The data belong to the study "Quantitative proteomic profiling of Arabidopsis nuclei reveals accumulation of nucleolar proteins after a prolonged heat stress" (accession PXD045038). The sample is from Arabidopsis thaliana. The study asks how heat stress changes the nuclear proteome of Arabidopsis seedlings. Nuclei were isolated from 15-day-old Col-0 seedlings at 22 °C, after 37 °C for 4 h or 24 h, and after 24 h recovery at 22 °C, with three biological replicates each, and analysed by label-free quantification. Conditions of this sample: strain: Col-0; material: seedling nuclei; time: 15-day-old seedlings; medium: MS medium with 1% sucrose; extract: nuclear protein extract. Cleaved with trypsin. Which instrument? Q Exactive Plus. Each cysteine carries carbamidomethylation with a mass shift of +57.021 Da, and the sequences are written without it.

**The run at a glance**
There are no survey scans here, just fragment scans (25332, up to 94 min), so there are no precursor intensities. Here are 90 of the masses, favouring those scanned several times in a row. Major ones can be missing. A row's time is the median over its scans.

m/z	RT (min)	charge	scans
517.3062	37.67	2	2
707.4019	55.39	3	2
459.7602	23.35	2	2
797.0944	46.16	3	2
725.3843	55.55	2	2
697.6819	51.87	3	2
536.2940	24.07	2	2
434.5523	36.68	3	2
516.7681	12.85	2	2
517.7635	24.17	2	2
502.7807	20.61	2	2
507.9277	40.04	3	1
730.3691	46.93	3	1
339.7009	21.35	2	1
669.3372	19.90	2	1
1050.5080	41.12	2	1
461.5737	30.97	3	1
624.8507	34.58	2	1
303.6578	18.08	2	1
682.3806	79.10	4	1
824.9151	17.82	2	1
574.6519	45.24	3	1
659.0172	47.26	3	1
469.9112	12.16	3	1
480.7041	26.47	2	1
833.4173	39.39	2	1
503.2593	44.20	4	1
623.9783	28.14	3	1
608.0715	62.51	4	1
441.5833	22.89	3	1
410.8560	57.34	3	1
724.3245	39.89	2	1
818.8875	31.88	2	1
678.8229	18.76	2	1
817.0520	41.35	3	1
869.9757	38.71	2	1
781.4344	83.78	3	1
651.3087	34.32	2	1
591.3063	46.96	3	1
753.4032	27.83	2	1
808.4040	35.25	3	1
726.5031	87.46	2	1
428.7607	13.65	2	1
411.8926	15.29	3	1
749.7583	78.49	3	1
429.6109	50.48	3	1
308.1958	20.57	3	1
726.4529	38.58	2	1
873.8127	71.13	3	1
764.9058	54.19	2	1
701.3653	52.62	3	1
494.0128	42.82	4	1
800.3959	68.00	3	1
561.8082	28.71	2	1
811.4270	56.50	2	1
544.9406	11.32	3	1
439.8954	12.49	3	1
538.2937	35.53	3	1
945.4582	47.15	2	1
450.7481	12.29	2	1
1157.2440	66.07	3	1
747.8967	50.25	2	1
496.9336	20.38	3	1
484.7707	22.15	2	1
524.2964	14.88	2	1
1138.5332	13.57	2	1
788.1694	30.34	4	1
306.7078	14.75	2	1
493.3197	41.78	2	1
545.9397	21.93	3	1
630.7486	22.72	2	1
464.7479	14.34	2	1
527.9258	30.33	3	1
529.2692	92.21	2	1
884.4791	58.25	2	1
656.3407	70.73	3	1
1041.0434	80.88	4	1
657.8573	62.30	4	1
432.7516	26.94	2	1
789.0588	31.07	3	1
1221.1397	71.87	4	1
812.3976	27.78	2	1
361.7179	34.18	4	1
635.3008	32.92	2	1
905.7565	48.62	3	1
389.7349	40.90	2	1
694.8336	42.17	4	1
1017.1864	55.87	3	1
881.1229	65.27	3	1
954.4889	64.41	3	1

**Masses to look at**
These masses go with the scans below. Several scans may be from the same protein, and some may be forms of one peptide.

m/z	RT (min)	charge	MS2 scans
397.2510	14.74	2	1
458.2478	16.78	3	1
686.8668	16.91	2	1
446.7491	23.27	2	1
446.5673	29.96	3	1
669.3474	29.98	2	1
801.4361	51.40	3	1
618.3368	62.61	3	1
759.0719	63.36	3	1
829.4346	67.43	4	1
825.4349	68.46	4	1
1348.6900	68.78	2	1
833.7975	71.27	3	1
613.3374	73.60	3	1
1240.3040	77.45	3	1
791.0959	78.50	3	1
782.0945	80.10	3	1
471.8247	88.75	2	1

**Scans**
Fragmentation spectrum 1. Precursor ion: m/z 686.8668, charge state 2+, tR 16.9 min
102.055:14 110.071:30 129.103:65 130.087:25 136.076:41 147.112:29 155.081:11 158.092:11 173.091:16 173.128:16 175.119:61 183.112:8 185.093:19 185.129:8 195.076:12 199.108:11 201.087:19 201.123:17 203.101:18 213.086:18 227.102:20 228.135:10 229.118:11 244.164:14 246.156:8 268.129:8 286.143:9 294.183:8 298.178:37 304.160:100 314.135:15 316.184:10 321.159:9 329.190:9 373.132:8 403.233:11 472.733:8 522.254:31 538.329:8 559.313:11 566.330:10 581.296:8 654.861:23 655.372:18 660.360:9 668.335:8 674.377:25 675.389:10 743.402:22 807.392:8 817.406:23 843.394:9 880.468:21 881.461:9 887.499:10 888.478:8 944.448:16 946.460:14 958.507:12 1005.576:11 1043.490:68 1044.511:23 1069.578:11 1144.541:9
Best match: TTLLHM[Oxidation]LKDER, probability 0.99
Fragment assignments: 175.119 is y1, 304.160 is y2, 660.360 is y5, 807.392 is y6, 944.448 is y7, 472.733 is y7++, 203.101 is b2, 316.184 is b3, 566.330 is b5, 1069.578 is b9, 158.092 is y1-NH3, 743.402 is y6-CH4SO, 185.093 is b2-H2O, 298.178 is b3-H2O, 538.329 is a5, 654.861 is parent-CH4SO++, 102.055 is Imm-E, 110.071 is Imm-H

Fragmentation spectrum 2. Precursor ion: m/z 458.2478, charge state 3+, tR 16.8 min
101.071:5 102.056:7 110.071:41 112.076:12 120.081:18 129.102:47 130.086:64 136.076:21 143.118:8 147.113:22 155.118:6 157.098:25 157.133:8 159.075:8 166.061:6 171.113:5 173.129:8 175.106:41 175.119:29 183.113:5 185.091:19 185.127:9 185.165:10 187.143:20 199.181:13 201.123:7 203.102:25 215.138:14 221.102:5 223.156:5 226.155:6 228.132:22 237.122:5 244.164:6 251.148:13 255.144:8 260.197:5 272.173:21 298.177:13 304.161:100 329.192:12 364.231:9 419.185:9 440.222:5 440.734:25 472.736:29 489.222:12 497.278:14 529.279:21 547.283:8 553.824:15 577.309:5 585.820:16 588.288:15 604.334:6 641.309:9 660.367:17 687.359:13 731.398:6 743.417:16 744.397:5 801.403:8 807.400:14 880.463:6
The same neutral mass as scan 1, in a different charge state and at about the same time. The peaks in common include scan 1's b2, y1, y2, y5, y6 and y7++.
Best match: TTLLHM[Oxidation]LKDER, probability 0.99
Fragment assignments: 175.119 is y1, 304.161 is y2, 419.185 is y3, 547.283 is y4, 660.367 is y5, 807.400 is y6, 472.736 is y7++, 529.279 is y8++, 585.820 is y9++, 203.102 is b2, 880.463 is y7-CH4SO, 440.734 is y7-CH4SO++, 497.278 is y8-CH4SO++, 577.309 is y9-NH3++, 185.091 is b2-H2O, 298.177 is b3-H2O, 175.106 is a2, 364.231 is LLH internal, 102.056 is Imm-E, 110.071 is Imm-H

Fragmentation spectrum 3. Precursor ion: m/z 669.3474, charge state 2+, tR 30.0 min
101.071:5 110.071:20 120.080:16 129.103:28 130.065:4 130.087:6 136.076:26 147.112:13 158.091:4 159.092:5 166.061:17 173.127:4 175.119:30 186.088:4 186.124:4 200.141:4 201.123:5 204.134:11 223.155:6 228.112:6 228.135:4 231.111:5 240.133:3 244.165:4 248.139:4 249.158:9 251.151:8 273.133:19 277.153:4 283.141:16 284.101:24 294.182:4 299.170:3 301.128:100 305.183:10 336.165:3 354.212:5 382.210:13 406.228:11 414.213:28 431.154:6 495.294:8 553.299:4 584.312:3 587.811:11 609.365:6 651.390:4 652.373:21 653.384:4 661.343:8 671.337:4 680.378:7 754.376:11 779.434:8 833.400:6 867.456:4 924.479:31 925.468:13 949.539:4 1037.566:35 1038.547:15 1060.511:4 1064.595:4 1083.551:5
Best match: YHLGLSNFTTGK, probability 0.99
Fragment assignments: 147.112 is y1, 204.134 is y2, 305.183 is y3, 406.228 is y4, 553.299 is y5, 754.376 is y7, 867.456 is y8, 924.479 is y9, 1037.566 is y10, 587.811 is y11++, 301.128 is b2, 414.213 is b3, 584.312 is b5, 129.103 is y1-H2O, 130.087 is y1-NH3, 186.124 is y2-H2O, 273.133 is a2, 173.127 is LS-CO internal, 201.123 is LS internal, 223.155 is HL-CO internal, 251.151 is HL internal, 110.071 is Imm-H, 120.080 is Imm-F, 136.076 is Imm-Y

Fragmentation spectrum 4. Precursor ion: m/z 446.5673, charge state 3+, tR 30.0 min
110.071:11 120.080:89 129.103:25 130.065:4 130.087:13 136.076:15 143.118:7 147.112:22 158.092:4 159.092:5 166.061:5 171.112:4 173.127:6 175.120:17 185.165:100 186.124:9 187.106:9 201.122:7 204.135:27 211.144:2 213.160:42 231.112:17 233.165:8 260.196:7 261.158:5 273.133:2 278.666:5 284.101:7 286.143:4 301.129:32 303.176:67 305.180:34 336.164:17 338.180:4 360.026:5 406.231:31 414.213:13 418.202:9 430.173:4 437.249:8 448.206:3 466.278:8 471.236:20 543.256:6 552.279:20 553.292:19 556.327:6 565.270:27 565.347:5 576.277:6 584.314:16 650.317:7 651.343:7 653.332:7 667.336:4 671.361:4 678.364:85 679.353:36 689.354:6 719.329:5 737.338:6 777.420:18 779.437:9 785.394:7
The same neutral mass as scan 3, in a different charge state and at about the same time. Recurring here: that scan's b2, b3, b5, y1, y2, y3, y4 and y5.
Best match: YHLGLSNFTTGK, probability 0.99
Fragment assignments: 147.112 is y1, 204.135 is y2, 305.180 is y3, 406.231 is y4, 553.292 is y5, 667.336 is y6, 301.129 is b2, 414.213 is b3, 471.236 is b4, 584.314 is b5, 671.361 is b6, 785.394 is b7, 129.103 is y1-H2O, 130.087 is y1-NH3, 186.124 is y2-H2O, 187.106 is y2-NH3, 650.317 is y6-NH3, 737.338 is y7-NH3, 653.332 is b6-H2O, 273.133 is a2, 556.327 is a5, 110.071 is Imm-H, 120.080 is Imm-F, 136.076 is Imm-Y

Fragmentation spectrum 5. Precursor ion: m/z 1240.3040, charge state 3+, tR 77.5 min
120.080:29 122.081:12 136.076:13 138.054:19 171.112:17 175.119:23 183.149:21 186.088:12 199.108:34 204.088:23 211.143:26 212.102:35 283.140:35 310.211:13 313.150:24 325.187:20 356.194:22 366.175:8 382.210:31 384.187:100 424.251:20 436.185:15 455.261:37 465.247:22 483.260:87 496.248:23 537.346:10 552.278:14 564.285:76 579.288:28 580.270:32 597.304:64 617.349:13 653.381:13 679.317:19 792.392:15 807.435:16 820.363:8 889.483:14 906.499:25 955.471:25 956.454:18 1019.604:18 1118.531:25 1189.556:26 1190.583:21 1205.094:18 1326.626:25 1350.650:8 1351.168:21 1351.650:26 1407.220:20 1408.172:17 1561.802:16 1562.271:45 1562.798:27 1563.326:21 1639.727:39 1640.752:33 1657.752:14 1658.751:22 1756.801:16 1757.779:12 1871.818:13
Best match: no reliable match

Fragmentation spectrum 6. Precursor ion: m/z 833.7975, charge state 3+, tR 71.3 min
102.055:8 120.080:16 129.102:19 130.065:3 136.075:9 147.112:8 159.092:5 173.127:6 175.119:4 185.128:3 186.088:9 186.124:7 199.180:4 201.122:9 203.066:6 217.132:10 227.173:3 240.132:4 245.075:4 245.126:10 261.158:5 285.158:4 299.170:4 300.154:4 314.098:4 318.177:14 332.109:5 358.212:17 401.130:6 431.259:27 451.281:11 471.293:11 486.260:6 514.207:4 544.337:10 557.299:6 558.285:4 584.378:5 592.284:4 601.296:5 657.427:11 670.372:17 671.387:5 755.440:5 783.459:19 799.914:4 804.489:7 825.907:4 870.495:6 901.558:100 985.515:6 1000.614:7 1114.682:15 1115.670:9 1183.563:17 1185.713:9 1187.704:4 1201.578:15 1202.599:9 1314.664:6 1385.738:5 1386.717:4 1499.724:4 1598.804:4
Best match: KELDALLSDESLANVPFLILGNK, probability 0.99
Fragment assignments: 147.112 is y1, 261.158 is y2, 318.177 is y3, 431.259 is y4, 544.337 is y5, 657.427 is y6, 804.489 is y7, 901.558 is y8, 451.281 is y8++, 1000.614 is y9, 1114.682 is y10, 1185.713 is y11, 486.260 is b4, 557.299 is b5, 670.372 is b6, 783.459 is b7, 870.495 is b8, 985.515 is b9, 1201.578 is b11, 601.296 is b11++, 1314.664 is b12, 1385.738 is b13, 1598.804 is b15, 799.914 is b15++, 129.102 is y1-H2O, 240.132 is b2-H2O, 1183.563 is b11-H2O, 173.127 is LS-CO internal, 185.128 is AL internal, 186.088 is AN internal, 199.180 is LL-CO internal, 201.122 is LS internal, 203.066 is SD internal, 217.132 is PF-CO internal, 227.173 is LL internal, 245.075 is DE internal, 245.126 is PF internal, 299.170 is LAN internal, 300.154 is LDA internal, 314.098 is SDE-H2O internal, 332.109 is SDE internal, 358.212 is PFL internal, 471.293 is PFLI internal, 584.378 is PFLIL internal, 102.055 is Imm-E, 120.080 is Imm-F

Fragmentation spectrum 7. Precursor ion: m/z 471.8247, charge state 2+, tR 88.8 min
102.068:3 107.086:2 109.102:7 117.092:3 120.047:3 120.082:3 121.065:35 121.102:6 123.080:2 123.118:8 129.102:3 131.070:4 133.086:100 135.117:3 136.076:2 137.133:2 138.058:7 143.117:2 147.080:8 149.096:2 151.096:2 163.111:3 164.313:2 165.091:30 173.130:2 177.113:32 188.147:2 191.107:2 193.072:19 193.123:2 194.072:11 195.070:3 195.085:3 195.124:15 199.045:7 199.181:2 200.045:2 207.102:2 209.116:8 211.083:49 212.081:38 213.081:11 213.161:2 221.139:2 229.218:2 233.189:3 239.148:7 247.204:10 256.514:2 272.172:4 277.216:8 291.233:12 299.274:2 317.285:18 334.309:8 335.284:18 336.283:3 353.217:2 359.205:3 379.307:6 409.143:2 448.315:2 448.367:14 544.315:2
Best match: unknown

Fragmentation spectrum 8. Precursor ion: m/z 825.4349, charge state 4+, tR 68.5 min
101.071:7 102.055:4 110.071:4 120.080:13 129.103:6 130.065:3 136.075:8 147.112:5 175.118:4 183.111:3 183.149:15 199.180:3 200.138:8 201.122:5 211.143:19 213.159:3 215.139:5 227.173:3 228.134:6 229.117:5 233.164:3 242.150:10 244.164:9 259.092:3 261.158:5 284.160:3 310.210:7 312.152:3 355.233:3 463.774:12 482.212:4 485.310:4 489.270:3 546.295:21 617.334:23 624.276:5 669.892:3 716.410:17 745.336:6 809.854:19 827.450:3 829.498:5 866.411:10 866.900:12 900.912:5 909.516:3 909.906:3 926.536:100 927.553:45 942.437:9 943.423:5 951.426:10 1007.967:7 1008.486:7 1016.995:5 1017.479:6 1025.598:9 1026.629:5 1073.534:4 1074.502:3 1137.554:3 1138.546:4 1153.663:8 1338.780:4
Best match: GGMVHPHTSVEDLEELSTLLQVPLVAGTVNR, probability 0.99
Fragment assignments: 175.118 is y1, 489.270 is y4, 546.295 is y5, 617.334 is y6, 716.410 is y7, 829.498 is y8, 926.536 is y9, 463.774 is y9++, 1025.598 is y10, 1153.663 is y11, 482.212 is b5, 624.276 is b12++, 745.336 is b14++, 809.854 is b15++, 866.411 is b16++, 909.906 is b17++, 1016.995 is b19++, 1073.534 is b20++, 1137.554 is b21++, 909.516 is y9-NH3, 900.912 is b17-H2O++, 951.426 is b18-H2O++, 1007.967 is b19-H2O++, 183.111 is LS-H2O internal, 183.149 is PL-CO internal, 199.180 is LL-CO internal, 200.138 is QV-CO internal, 201.122 is LS internal, 211.143 is PL internal, 213.159 is LV internal, 215.139 is TL internal, 227.173 is LL internal, 228.134 is QV internal, 229.117 is VE internal, 242.150 is LQ internal, 259.092 is EE internal, 310.210 is VPL internal, 355.233 is LLQ internal, 101.071 is Imm-Q, 102.055 is Imm-E, 110.071 is Imm-H

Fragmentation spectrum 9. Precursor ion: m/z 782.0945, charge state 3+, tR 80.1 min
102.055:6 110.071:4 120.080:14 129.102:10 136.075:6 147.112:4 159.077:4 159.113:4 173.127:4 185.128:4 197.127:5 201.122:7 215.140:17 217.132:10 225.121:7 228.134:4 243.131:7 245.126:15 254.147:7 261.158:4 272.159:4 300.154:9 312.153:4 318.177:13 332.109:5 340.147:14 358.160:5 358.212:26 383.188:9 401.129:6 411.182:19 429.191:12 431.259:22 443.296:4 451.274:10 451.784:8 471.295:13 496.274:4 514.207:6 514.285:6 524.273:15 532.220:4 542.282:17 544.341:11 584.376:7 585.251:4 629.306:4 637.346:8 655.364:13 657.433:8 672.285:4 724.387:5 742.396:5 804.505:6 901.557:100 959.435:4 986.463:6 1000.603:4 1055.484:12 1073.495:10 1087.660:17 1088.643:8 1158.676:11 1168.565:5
Best match: ELDALLSDESLASVPFLILGNK, probability 0.99
Fragment assignments: 147.112 is y1, 261.158 is y2, 318.177 is y3, 431.259 is y4, 544.341 is y5, 657.433 is y6, 804.505 is y7, 901.557 is y8, 451.274 is y8++, 1000.603 is y9, 1087.660 is y10, 1158.676 is y11, 243.131 is b2, 358.160 is b3, 429.191 is b4, 542.282 is b5, 655.364 is b6, 742.396 is b7, 986.463 is b9, 1073.495 is b10, 129.102 is y1-H2O, 225.121 is b2-H2O, 340.147 is b3-H2O, 411.182 is b4-H2O, 524.273 is b5-H2O, 637.346 is b6-H2O, 724.387 is b7-H2O, 1055.484 is b10-H2O, 1168.565 is b11-H2O, 102.055 is a1, 215.140 is a2, 514.285 is a5, 159.077 is AS internal, 173.127 is LS-CO internal, 185.128 is AL internal, 197.127 is VP internal, 201.122 is LS internal, 217.132 is PF-CO internal, 245.126 is PF internal, 254.147 is SLA-H2O internal, 272.159 is SLA internal, 300.154 is LDA internal, 332.109 is SDE internal, 358.212 is PFL internal, 471.295 is PFLI internal, 584.376 is PFLIL internal, 120.080 is Imm-F

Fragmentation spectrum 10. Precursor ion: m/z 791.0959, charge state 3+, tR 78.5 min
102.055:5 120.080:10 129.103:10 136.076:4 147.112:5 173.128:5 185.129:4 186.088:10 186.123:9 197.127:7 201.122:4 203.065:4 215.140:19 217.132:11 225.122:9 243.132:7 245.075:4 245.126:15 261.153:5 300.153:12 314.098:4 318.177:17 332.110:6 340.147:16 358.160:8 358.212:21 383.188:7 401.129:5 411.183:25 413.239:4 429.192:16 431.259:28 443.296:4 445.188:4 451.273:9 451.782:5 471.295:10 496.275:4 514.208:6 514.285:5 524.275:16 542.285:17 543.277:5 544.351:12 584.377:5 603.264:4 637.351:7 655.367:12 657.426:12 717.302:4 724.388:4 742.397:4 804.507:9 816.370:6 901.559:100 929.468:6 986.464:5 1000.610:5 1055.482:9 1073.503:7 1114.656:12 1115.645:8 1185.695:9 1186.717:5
Against scan 6, the neutral mass is about 128.10 Da lighter. The peaks in common include scan 6's y4, y5, y6, y7, y8, y8++, y9 and y11. Moved by the same mass: that scan's b4 to 358.160 (b3 here), b5 to 429.192 (b4 here), b7 to 655.367 (b6 here), b8 to 742.397 (b7 here).
Best match: ELDALLSDESLANVPFLILGNK, probability 0.99
Fragment assignments: 147.112 is y1, 261.153 is y2, 318.177 is y3, 431.259 is y4, 544.351 is y5, 657.426 is y6, 804.507 is y7, 901.559 is y8, 451.273 is y8++, 1000.610 is y9, 1114.656 is y10, 1185.695 is y11, 243.132 is b2, 358.160 is b3, 429.192 is b4, 542.285 is b5, 655.367 is b6, 742.397 is b7, 986.464 is b9, 1073.503 is b10, 129.103 is y1-H2O, 225.122 is b2-H2O, 340.147 is b3-H2O, 411.183 is b4-H2O, 524.275 is b5-H2O, 637.351 is b6-H2O, 724.388 is b7-H2O, 1055.482 is b10-H2O, 102.055 is a1, 215.140 is a2, 514.285 is a5, 173.128 is LS-CO internal, 185.129 is AL internal, 186.088 is AN internal, 197.127 is VP internal, 201.122 is LS internal, 203.065 is SD internal, 217.132 is PF-CO internal, 245.075 is DE internal, 245.126 is PF internal, 300.153 is LDA internal, 314.098 is SDE-H2O internal, 332.110 is SDE internal, 358.212 is PFL internal, 413.239 is LDAL internal, 471.295 is PFLI internal, 584.377 is PFLIL internal, 120.080 is Imm-F

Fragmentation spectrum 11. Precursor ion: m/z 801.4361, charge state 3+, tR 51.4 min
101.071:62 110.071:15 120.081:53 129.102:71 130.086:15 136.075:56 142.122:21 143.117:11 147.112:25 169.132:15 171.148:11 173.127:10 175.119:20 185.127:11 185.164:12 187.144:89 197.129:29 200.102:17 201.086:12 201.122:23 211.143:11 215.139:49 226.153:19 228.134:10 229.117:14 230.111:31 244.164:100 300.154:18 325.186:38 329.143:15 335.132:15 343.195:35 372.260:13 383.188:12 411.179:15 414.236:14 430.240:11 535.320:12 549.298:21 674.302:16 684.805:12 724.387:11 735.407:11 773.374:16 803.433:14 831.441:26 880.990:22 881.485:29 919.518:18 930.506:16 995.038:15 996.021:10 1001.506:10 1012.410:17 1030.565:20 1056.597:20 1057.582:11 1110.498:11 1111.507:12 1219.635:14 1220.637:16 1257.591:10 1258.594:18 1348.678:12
Best match: LTQAEVVSLLEYHALAEYKPK, probability 0.99
Fragment assignments: 147.112 is y1, 244.164 is y2, 372.260 is y3, 535.320 is y4, 735.407 is y6, 919.518 is y8, 1056.597 is y9, 1219.635 is y10, 1348.678 is y11, 831.441 is y14++, 880.990 is y15++, 930.506 is y16++, 995.038 is y17++, 1030.565 is y18++, 215.139 is b2, 343.195 is b3, 414.236 is b4, 129.102 is y1-H2O, 130.086 is y1-NH3, 226.153 is y2-H2O, 197.129 is b2-H2O, 325.186 is b3-H2O, 724.387 is b7-NH3, 187.144 is a2, 173.127 is SL-CO internal, 185.127 is AL internal, 200.102 is QA internal, 201.086 is AE internal, 201.122 is SL internal, 229.117 is EV internal, 230.111 is TQ internal, 300.154 is AEV internal, 329.143 is QAE internal, 101.071 is Imm-Q, 110.071 is Imm-H, 136.075 is Imm-Y, 881.485 is y15++ iso1, 1220.637 is y10 iso1

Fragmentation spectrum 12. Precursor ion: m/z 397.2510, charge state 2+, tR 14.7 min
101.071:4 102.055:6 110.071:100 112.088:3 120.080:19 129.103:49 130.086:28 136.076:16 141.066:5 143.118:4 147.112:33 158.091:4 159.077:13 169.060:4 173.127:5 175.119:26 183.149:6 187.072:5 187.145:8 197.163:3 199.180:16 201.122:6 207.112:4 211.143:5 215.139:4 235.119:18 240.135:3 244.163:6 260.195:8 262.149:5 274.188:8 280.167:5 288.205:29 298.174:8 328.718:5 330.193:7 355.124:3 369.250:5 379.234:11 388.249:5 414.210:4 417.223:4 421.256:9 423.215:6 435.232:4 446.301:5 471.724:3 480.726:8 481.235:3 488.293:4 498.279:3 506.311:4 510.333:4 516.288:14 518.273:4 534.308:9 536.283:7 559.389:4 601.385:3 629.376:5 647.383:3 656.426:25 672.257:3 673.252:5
Best match: HPLSVIK, probability 0.99
Fragment assignments: 147.112 is y1, 260.195 is y2, 446.301 is y4, 559.389 is y5, 656.426 is y6, 328.718 is y6++, 235.119 is b2, 435.232 is b4, 534.308 is b5, 647.383 is b6, 129.103 is y1-H2O, 130.086 is y1-NH3, 215.139 is y4-NH3++, 330.193 is b3-H2O, 417.223 is b4-H2O, 516.288 is b5-H2O, 629.376 is b6-H2O, 388.249 is parent-H2O++, 173.127 is LS-CO internal, 183.149 is PL-CO internal, 201.122 is LS internal, 211.143 is PL internal, 298.174 is PLS internal, 110.071 is Imm-H

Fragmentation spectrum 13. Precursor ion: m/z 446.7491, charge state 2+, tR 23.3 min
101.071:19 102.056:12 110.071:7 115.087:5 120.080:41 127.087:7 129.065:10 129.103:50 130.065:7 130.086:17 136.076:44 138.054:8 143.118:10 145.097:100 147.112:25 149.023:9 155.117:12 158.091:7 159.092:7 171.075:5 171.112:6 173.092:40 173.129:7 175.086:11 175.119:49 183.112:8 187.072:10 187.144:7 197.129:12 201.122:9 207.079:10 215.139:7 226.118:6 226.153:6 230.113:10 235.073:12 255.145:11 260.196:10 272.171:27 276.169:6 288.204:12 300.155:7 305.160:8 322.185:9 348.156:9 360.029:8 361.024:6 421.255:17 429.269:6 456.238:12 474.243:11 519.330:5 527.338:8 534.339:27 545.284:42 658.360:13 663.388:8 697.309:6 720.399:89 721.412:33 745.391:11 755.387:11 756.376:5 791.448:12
Best match: TAGEIVFR, probability 0.99
Fragment assignments: 175.119 is y1, 322.185 is y2, 421.255 is y3, 534.339 is y4, 663.388 is y5, 720.399 is y6, 791.448 is y7, 173.092 is b2, 230.113 is b3, 158.091 is y1-NH3, 305.160 is y2-NH3, 145.097 is a2, 101.071 is AG-CO internal, 129.065 is AG internal, 187.072 is GE internal, 300.155 is GEI internal, 102.056 is Imm-E, 120.080 is Imm-F

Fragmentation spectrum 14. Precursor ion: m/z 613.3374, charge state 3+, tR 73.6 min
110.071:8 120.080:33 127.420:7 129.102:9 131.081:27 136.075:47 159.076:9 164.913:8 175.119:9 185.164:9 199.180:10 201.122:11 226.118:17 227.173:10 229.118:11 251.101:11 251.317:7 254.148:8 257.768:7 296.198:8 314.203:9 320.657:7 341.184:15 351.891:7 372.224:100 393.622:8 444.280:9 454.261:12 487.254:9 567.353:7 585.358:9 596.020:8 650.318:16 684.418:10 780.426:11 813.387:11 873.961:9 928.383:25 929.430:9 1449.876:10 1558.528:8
Best match: SALSLLVLLDYYDPQK, probability 0.90
Fragment assignments: 372.224 is y3, 487.254 is y4, 650.318 is y5, 813.387 is y6, 159.076 is b2, 585.358 is b6, 684.418 is b7, 129.102 is y1-H2O, 254.148 is b3-H2O, 341.184 is b4-H2O, 454.261 is b5-H2O, 567.353 is b6-H2O, 131.081 is a2, 201.122 is LS internal, 226.118 is PQ internal, 229.118 is LD internal, 136.075 is Imm-Y

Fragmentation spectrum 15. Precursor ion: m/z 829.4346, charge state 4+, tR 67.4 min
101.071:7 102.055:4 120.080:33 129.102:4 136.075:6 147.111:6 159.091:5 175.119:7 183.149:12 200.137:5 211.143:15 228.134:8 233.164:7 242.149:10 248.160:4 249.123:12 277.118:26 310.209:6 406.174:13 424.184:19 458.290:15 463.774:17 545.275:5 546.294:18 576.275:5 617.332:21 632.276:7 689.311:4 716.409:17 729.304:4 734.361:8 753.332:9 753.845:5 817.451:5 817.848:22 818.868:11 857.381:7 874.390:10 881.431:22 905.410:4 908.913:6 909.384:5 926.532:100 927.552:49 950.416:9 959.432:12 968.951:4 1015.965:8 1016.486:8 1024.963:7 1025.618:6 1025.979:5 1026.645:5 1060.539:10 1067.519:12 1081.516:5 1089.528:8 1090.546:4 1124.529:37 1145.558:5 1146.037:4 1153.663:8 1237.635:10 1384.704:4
Against scan 8, the neutral mass is about 16.00 Da heavier. Shared peaks include that scan's y1, y5, y6, y7, y9, y9++, y10 and y11. Shifted by that mass, divided by the ion's charge: scan 8's b12++ to 632.276, b14++ to 753.332, b15++ to 817.848, b20++ to 1081.516, b21++ to 1145.558.
Best match: GGM[Oxidation]VHPHTSVEDLEELSTLLQVPLVAGTVNR, probability 0.90
Fragment assignments: 175.119 is y1, 546.294 is y5, 617.332 is y6, 716.409 is y7, 926.532 is y9, 463.774 is y9++, 1025.618 is y10, 1153.663 is y11, 632.276 is b12++, 753.332 is b14++, 817.848 is b15++, 874.390 is b16++, 1024.963 is b19++, 1081.516 is b20++, 1145.558 is b21++, 908.913 is b17-H2O++, 959.432 is b18-H2O++, 1015.965 is b19-H2O++, 228.134 is VAG internal, 310.209 is VPL internal, 101.071 is Imm-Q, 102.055 is Imm-E

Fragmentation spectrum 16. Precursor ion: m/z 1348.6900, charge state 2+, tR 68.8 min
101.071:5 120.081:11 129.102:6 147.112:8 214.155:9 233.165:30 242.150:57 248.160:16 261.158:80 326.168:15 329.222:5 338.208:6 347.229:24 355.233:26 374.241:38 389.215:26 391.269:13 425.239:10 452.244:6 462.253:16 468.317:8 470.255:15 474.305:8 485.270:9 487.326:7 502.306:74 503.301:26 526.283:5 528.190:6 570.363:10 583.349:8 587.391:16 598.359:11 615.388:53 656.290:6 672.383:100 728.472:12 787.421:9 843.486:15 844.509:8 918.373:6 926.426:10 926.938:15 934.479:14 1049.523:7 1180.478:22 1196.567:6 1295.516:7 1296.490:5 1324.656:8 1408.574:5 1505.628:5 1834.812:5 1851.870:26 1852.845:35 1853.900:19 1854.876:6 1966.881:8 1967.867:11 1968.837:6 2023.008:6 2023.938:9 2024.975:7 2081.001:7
Best match: unidentified

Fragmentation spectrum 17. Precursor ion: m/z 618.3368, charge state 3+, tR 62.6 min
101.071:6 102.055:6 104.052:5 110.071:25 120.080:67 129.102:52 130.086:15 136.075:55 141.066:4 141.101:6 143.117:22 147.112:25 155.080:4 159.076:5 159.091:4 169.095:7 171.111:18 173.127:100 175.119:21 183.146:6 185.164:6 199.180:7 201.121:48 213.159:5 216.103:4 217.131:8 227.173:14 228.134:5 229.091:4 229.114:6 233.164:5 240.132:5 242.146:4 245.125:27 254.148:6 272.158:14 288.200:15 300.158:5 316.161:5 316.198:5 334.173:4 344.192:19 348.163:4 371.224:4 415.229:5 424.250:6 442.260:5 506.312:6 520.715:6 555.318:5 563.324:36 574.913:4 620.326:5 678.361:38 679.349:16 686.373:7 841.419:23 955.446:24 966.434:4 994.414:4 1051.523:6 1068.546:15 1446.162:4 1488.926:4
Best match: no confident match

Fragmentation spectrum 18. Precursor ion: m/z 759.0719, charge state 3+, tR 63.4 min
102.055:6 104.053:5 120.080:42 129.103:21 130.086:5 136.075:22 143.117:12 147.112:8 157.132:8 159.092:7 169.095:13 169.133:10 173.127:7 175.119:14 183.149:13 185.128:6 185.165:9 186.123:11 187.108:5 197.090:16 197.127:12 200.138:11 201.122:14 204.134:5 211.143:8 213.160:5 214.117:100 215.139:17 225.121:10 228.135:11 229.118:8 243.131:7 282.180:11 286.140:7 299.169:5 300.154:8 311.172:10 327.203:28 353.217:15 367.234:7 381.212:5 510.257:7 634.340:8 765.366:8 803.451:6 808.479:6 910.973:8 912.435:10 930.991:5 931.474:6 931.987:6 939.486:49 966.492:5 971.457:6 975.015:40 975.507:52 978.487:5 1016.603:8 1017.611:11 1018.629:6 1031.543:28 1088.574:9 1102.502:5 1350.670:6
Best match: VNLAGTNVRPLEVFMCSIVR, probability 0.99
Fragment assignments: 175.119 is y1, 634.340 is y5, 765.366 is y6, 912.435 is y7, 1350.670 is y11, 910.973 is y15++, 939.486 is y16++, 975.015 is y17++, 1031.543 is y18++, 1088.574 is y19++, 214.117 is b2, 327.203 is b3, 930.991 is y16-NH3++, 966.492 is y17-NH3++, 197.090 is b2-NH3, 381.212 is b4-NH3, 186.123 is a2, 157.132 is LA-CO internal, 173.127 is SI-CO internal, 183.149 is PL-CO internal, 185.128 is LA internal, 185.165 is IV-CO internal, 200.138 is NL-CO internal, 201.122 is SI internal, 211.143 is PL internal, 213.160 is IV internal, 215.139 is LE-CO internal, 225.121 is LE-H2O internal, 228.135 is NL internal, 229.118 is EV internal, 243.131 is LE internal, 299.169 is NLA internal, 102.055 is Imm-E, 104.053 is Imm-M, 120.080 is Imm-F

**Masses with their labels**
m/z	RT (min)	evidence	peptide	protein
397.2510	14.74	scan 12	HPLSVIK	FLA8
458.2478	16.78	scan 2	TTLLHM[Oxidation]LKDER	SAR1A (or a close relative)
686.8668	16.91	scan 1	TTLLHM[Oxidation]LKDER	SAR1A (or a close relative)
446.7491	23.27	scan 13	TAGEIVFR	AAE7
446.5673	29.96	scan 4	YHLGLSNFTTGK	SAR1A
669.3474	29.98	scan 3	YHLGLSNFTTGK	SAR1A
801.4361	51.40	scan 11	LTQAEVVSLLEYHALAEYKPK	FLA8 (or a close relative)
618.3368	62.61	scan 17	unknown	-
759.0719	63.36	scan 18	VNLAGTNVRPLEVFMCSIVR	a variant or close relative of SAR1A
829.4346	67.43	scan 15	GGM[Oxidation]VHPHTSVEDLEELSTLLQVPLVAGTVNR	EIF6-2
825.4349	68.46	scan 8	GGMVHPHTSVEDLEELSTLLQVPLVAGTVNR	EIF6-2
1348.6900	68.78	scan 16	unknown	-
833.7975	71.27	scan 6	KELDALLSDESLANVPFLILGNK	a variant or close relative of SAR1A
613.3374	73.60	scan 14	SALSLLVLLDYYDPQK	FLA8
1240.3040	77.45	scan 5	unknown	-
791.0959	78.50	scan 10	ELDALLSDESLANVPFLILGNK	a variant or close relative of SAR1A
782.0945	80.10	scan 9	ELDALLSDESLASVPFLILGNK	SAR1A
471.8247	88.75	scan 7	unknown	-

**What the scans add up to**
- Scans 1, 2, 3, 4, 6, 9, 10 and 18: 6 peptides of Small COPII coat GTPase SAR1A (SAR1A, O04834) or of its close relatives.
- Scans 11, 12 and 14: 3 peptides of Fasciclin-like arabinogalactan protein 8 (FLA8, O22126). These scans cover residues 77-99 and 244-264 of its 420 residues. 1 of the peptides could also come from a close relative.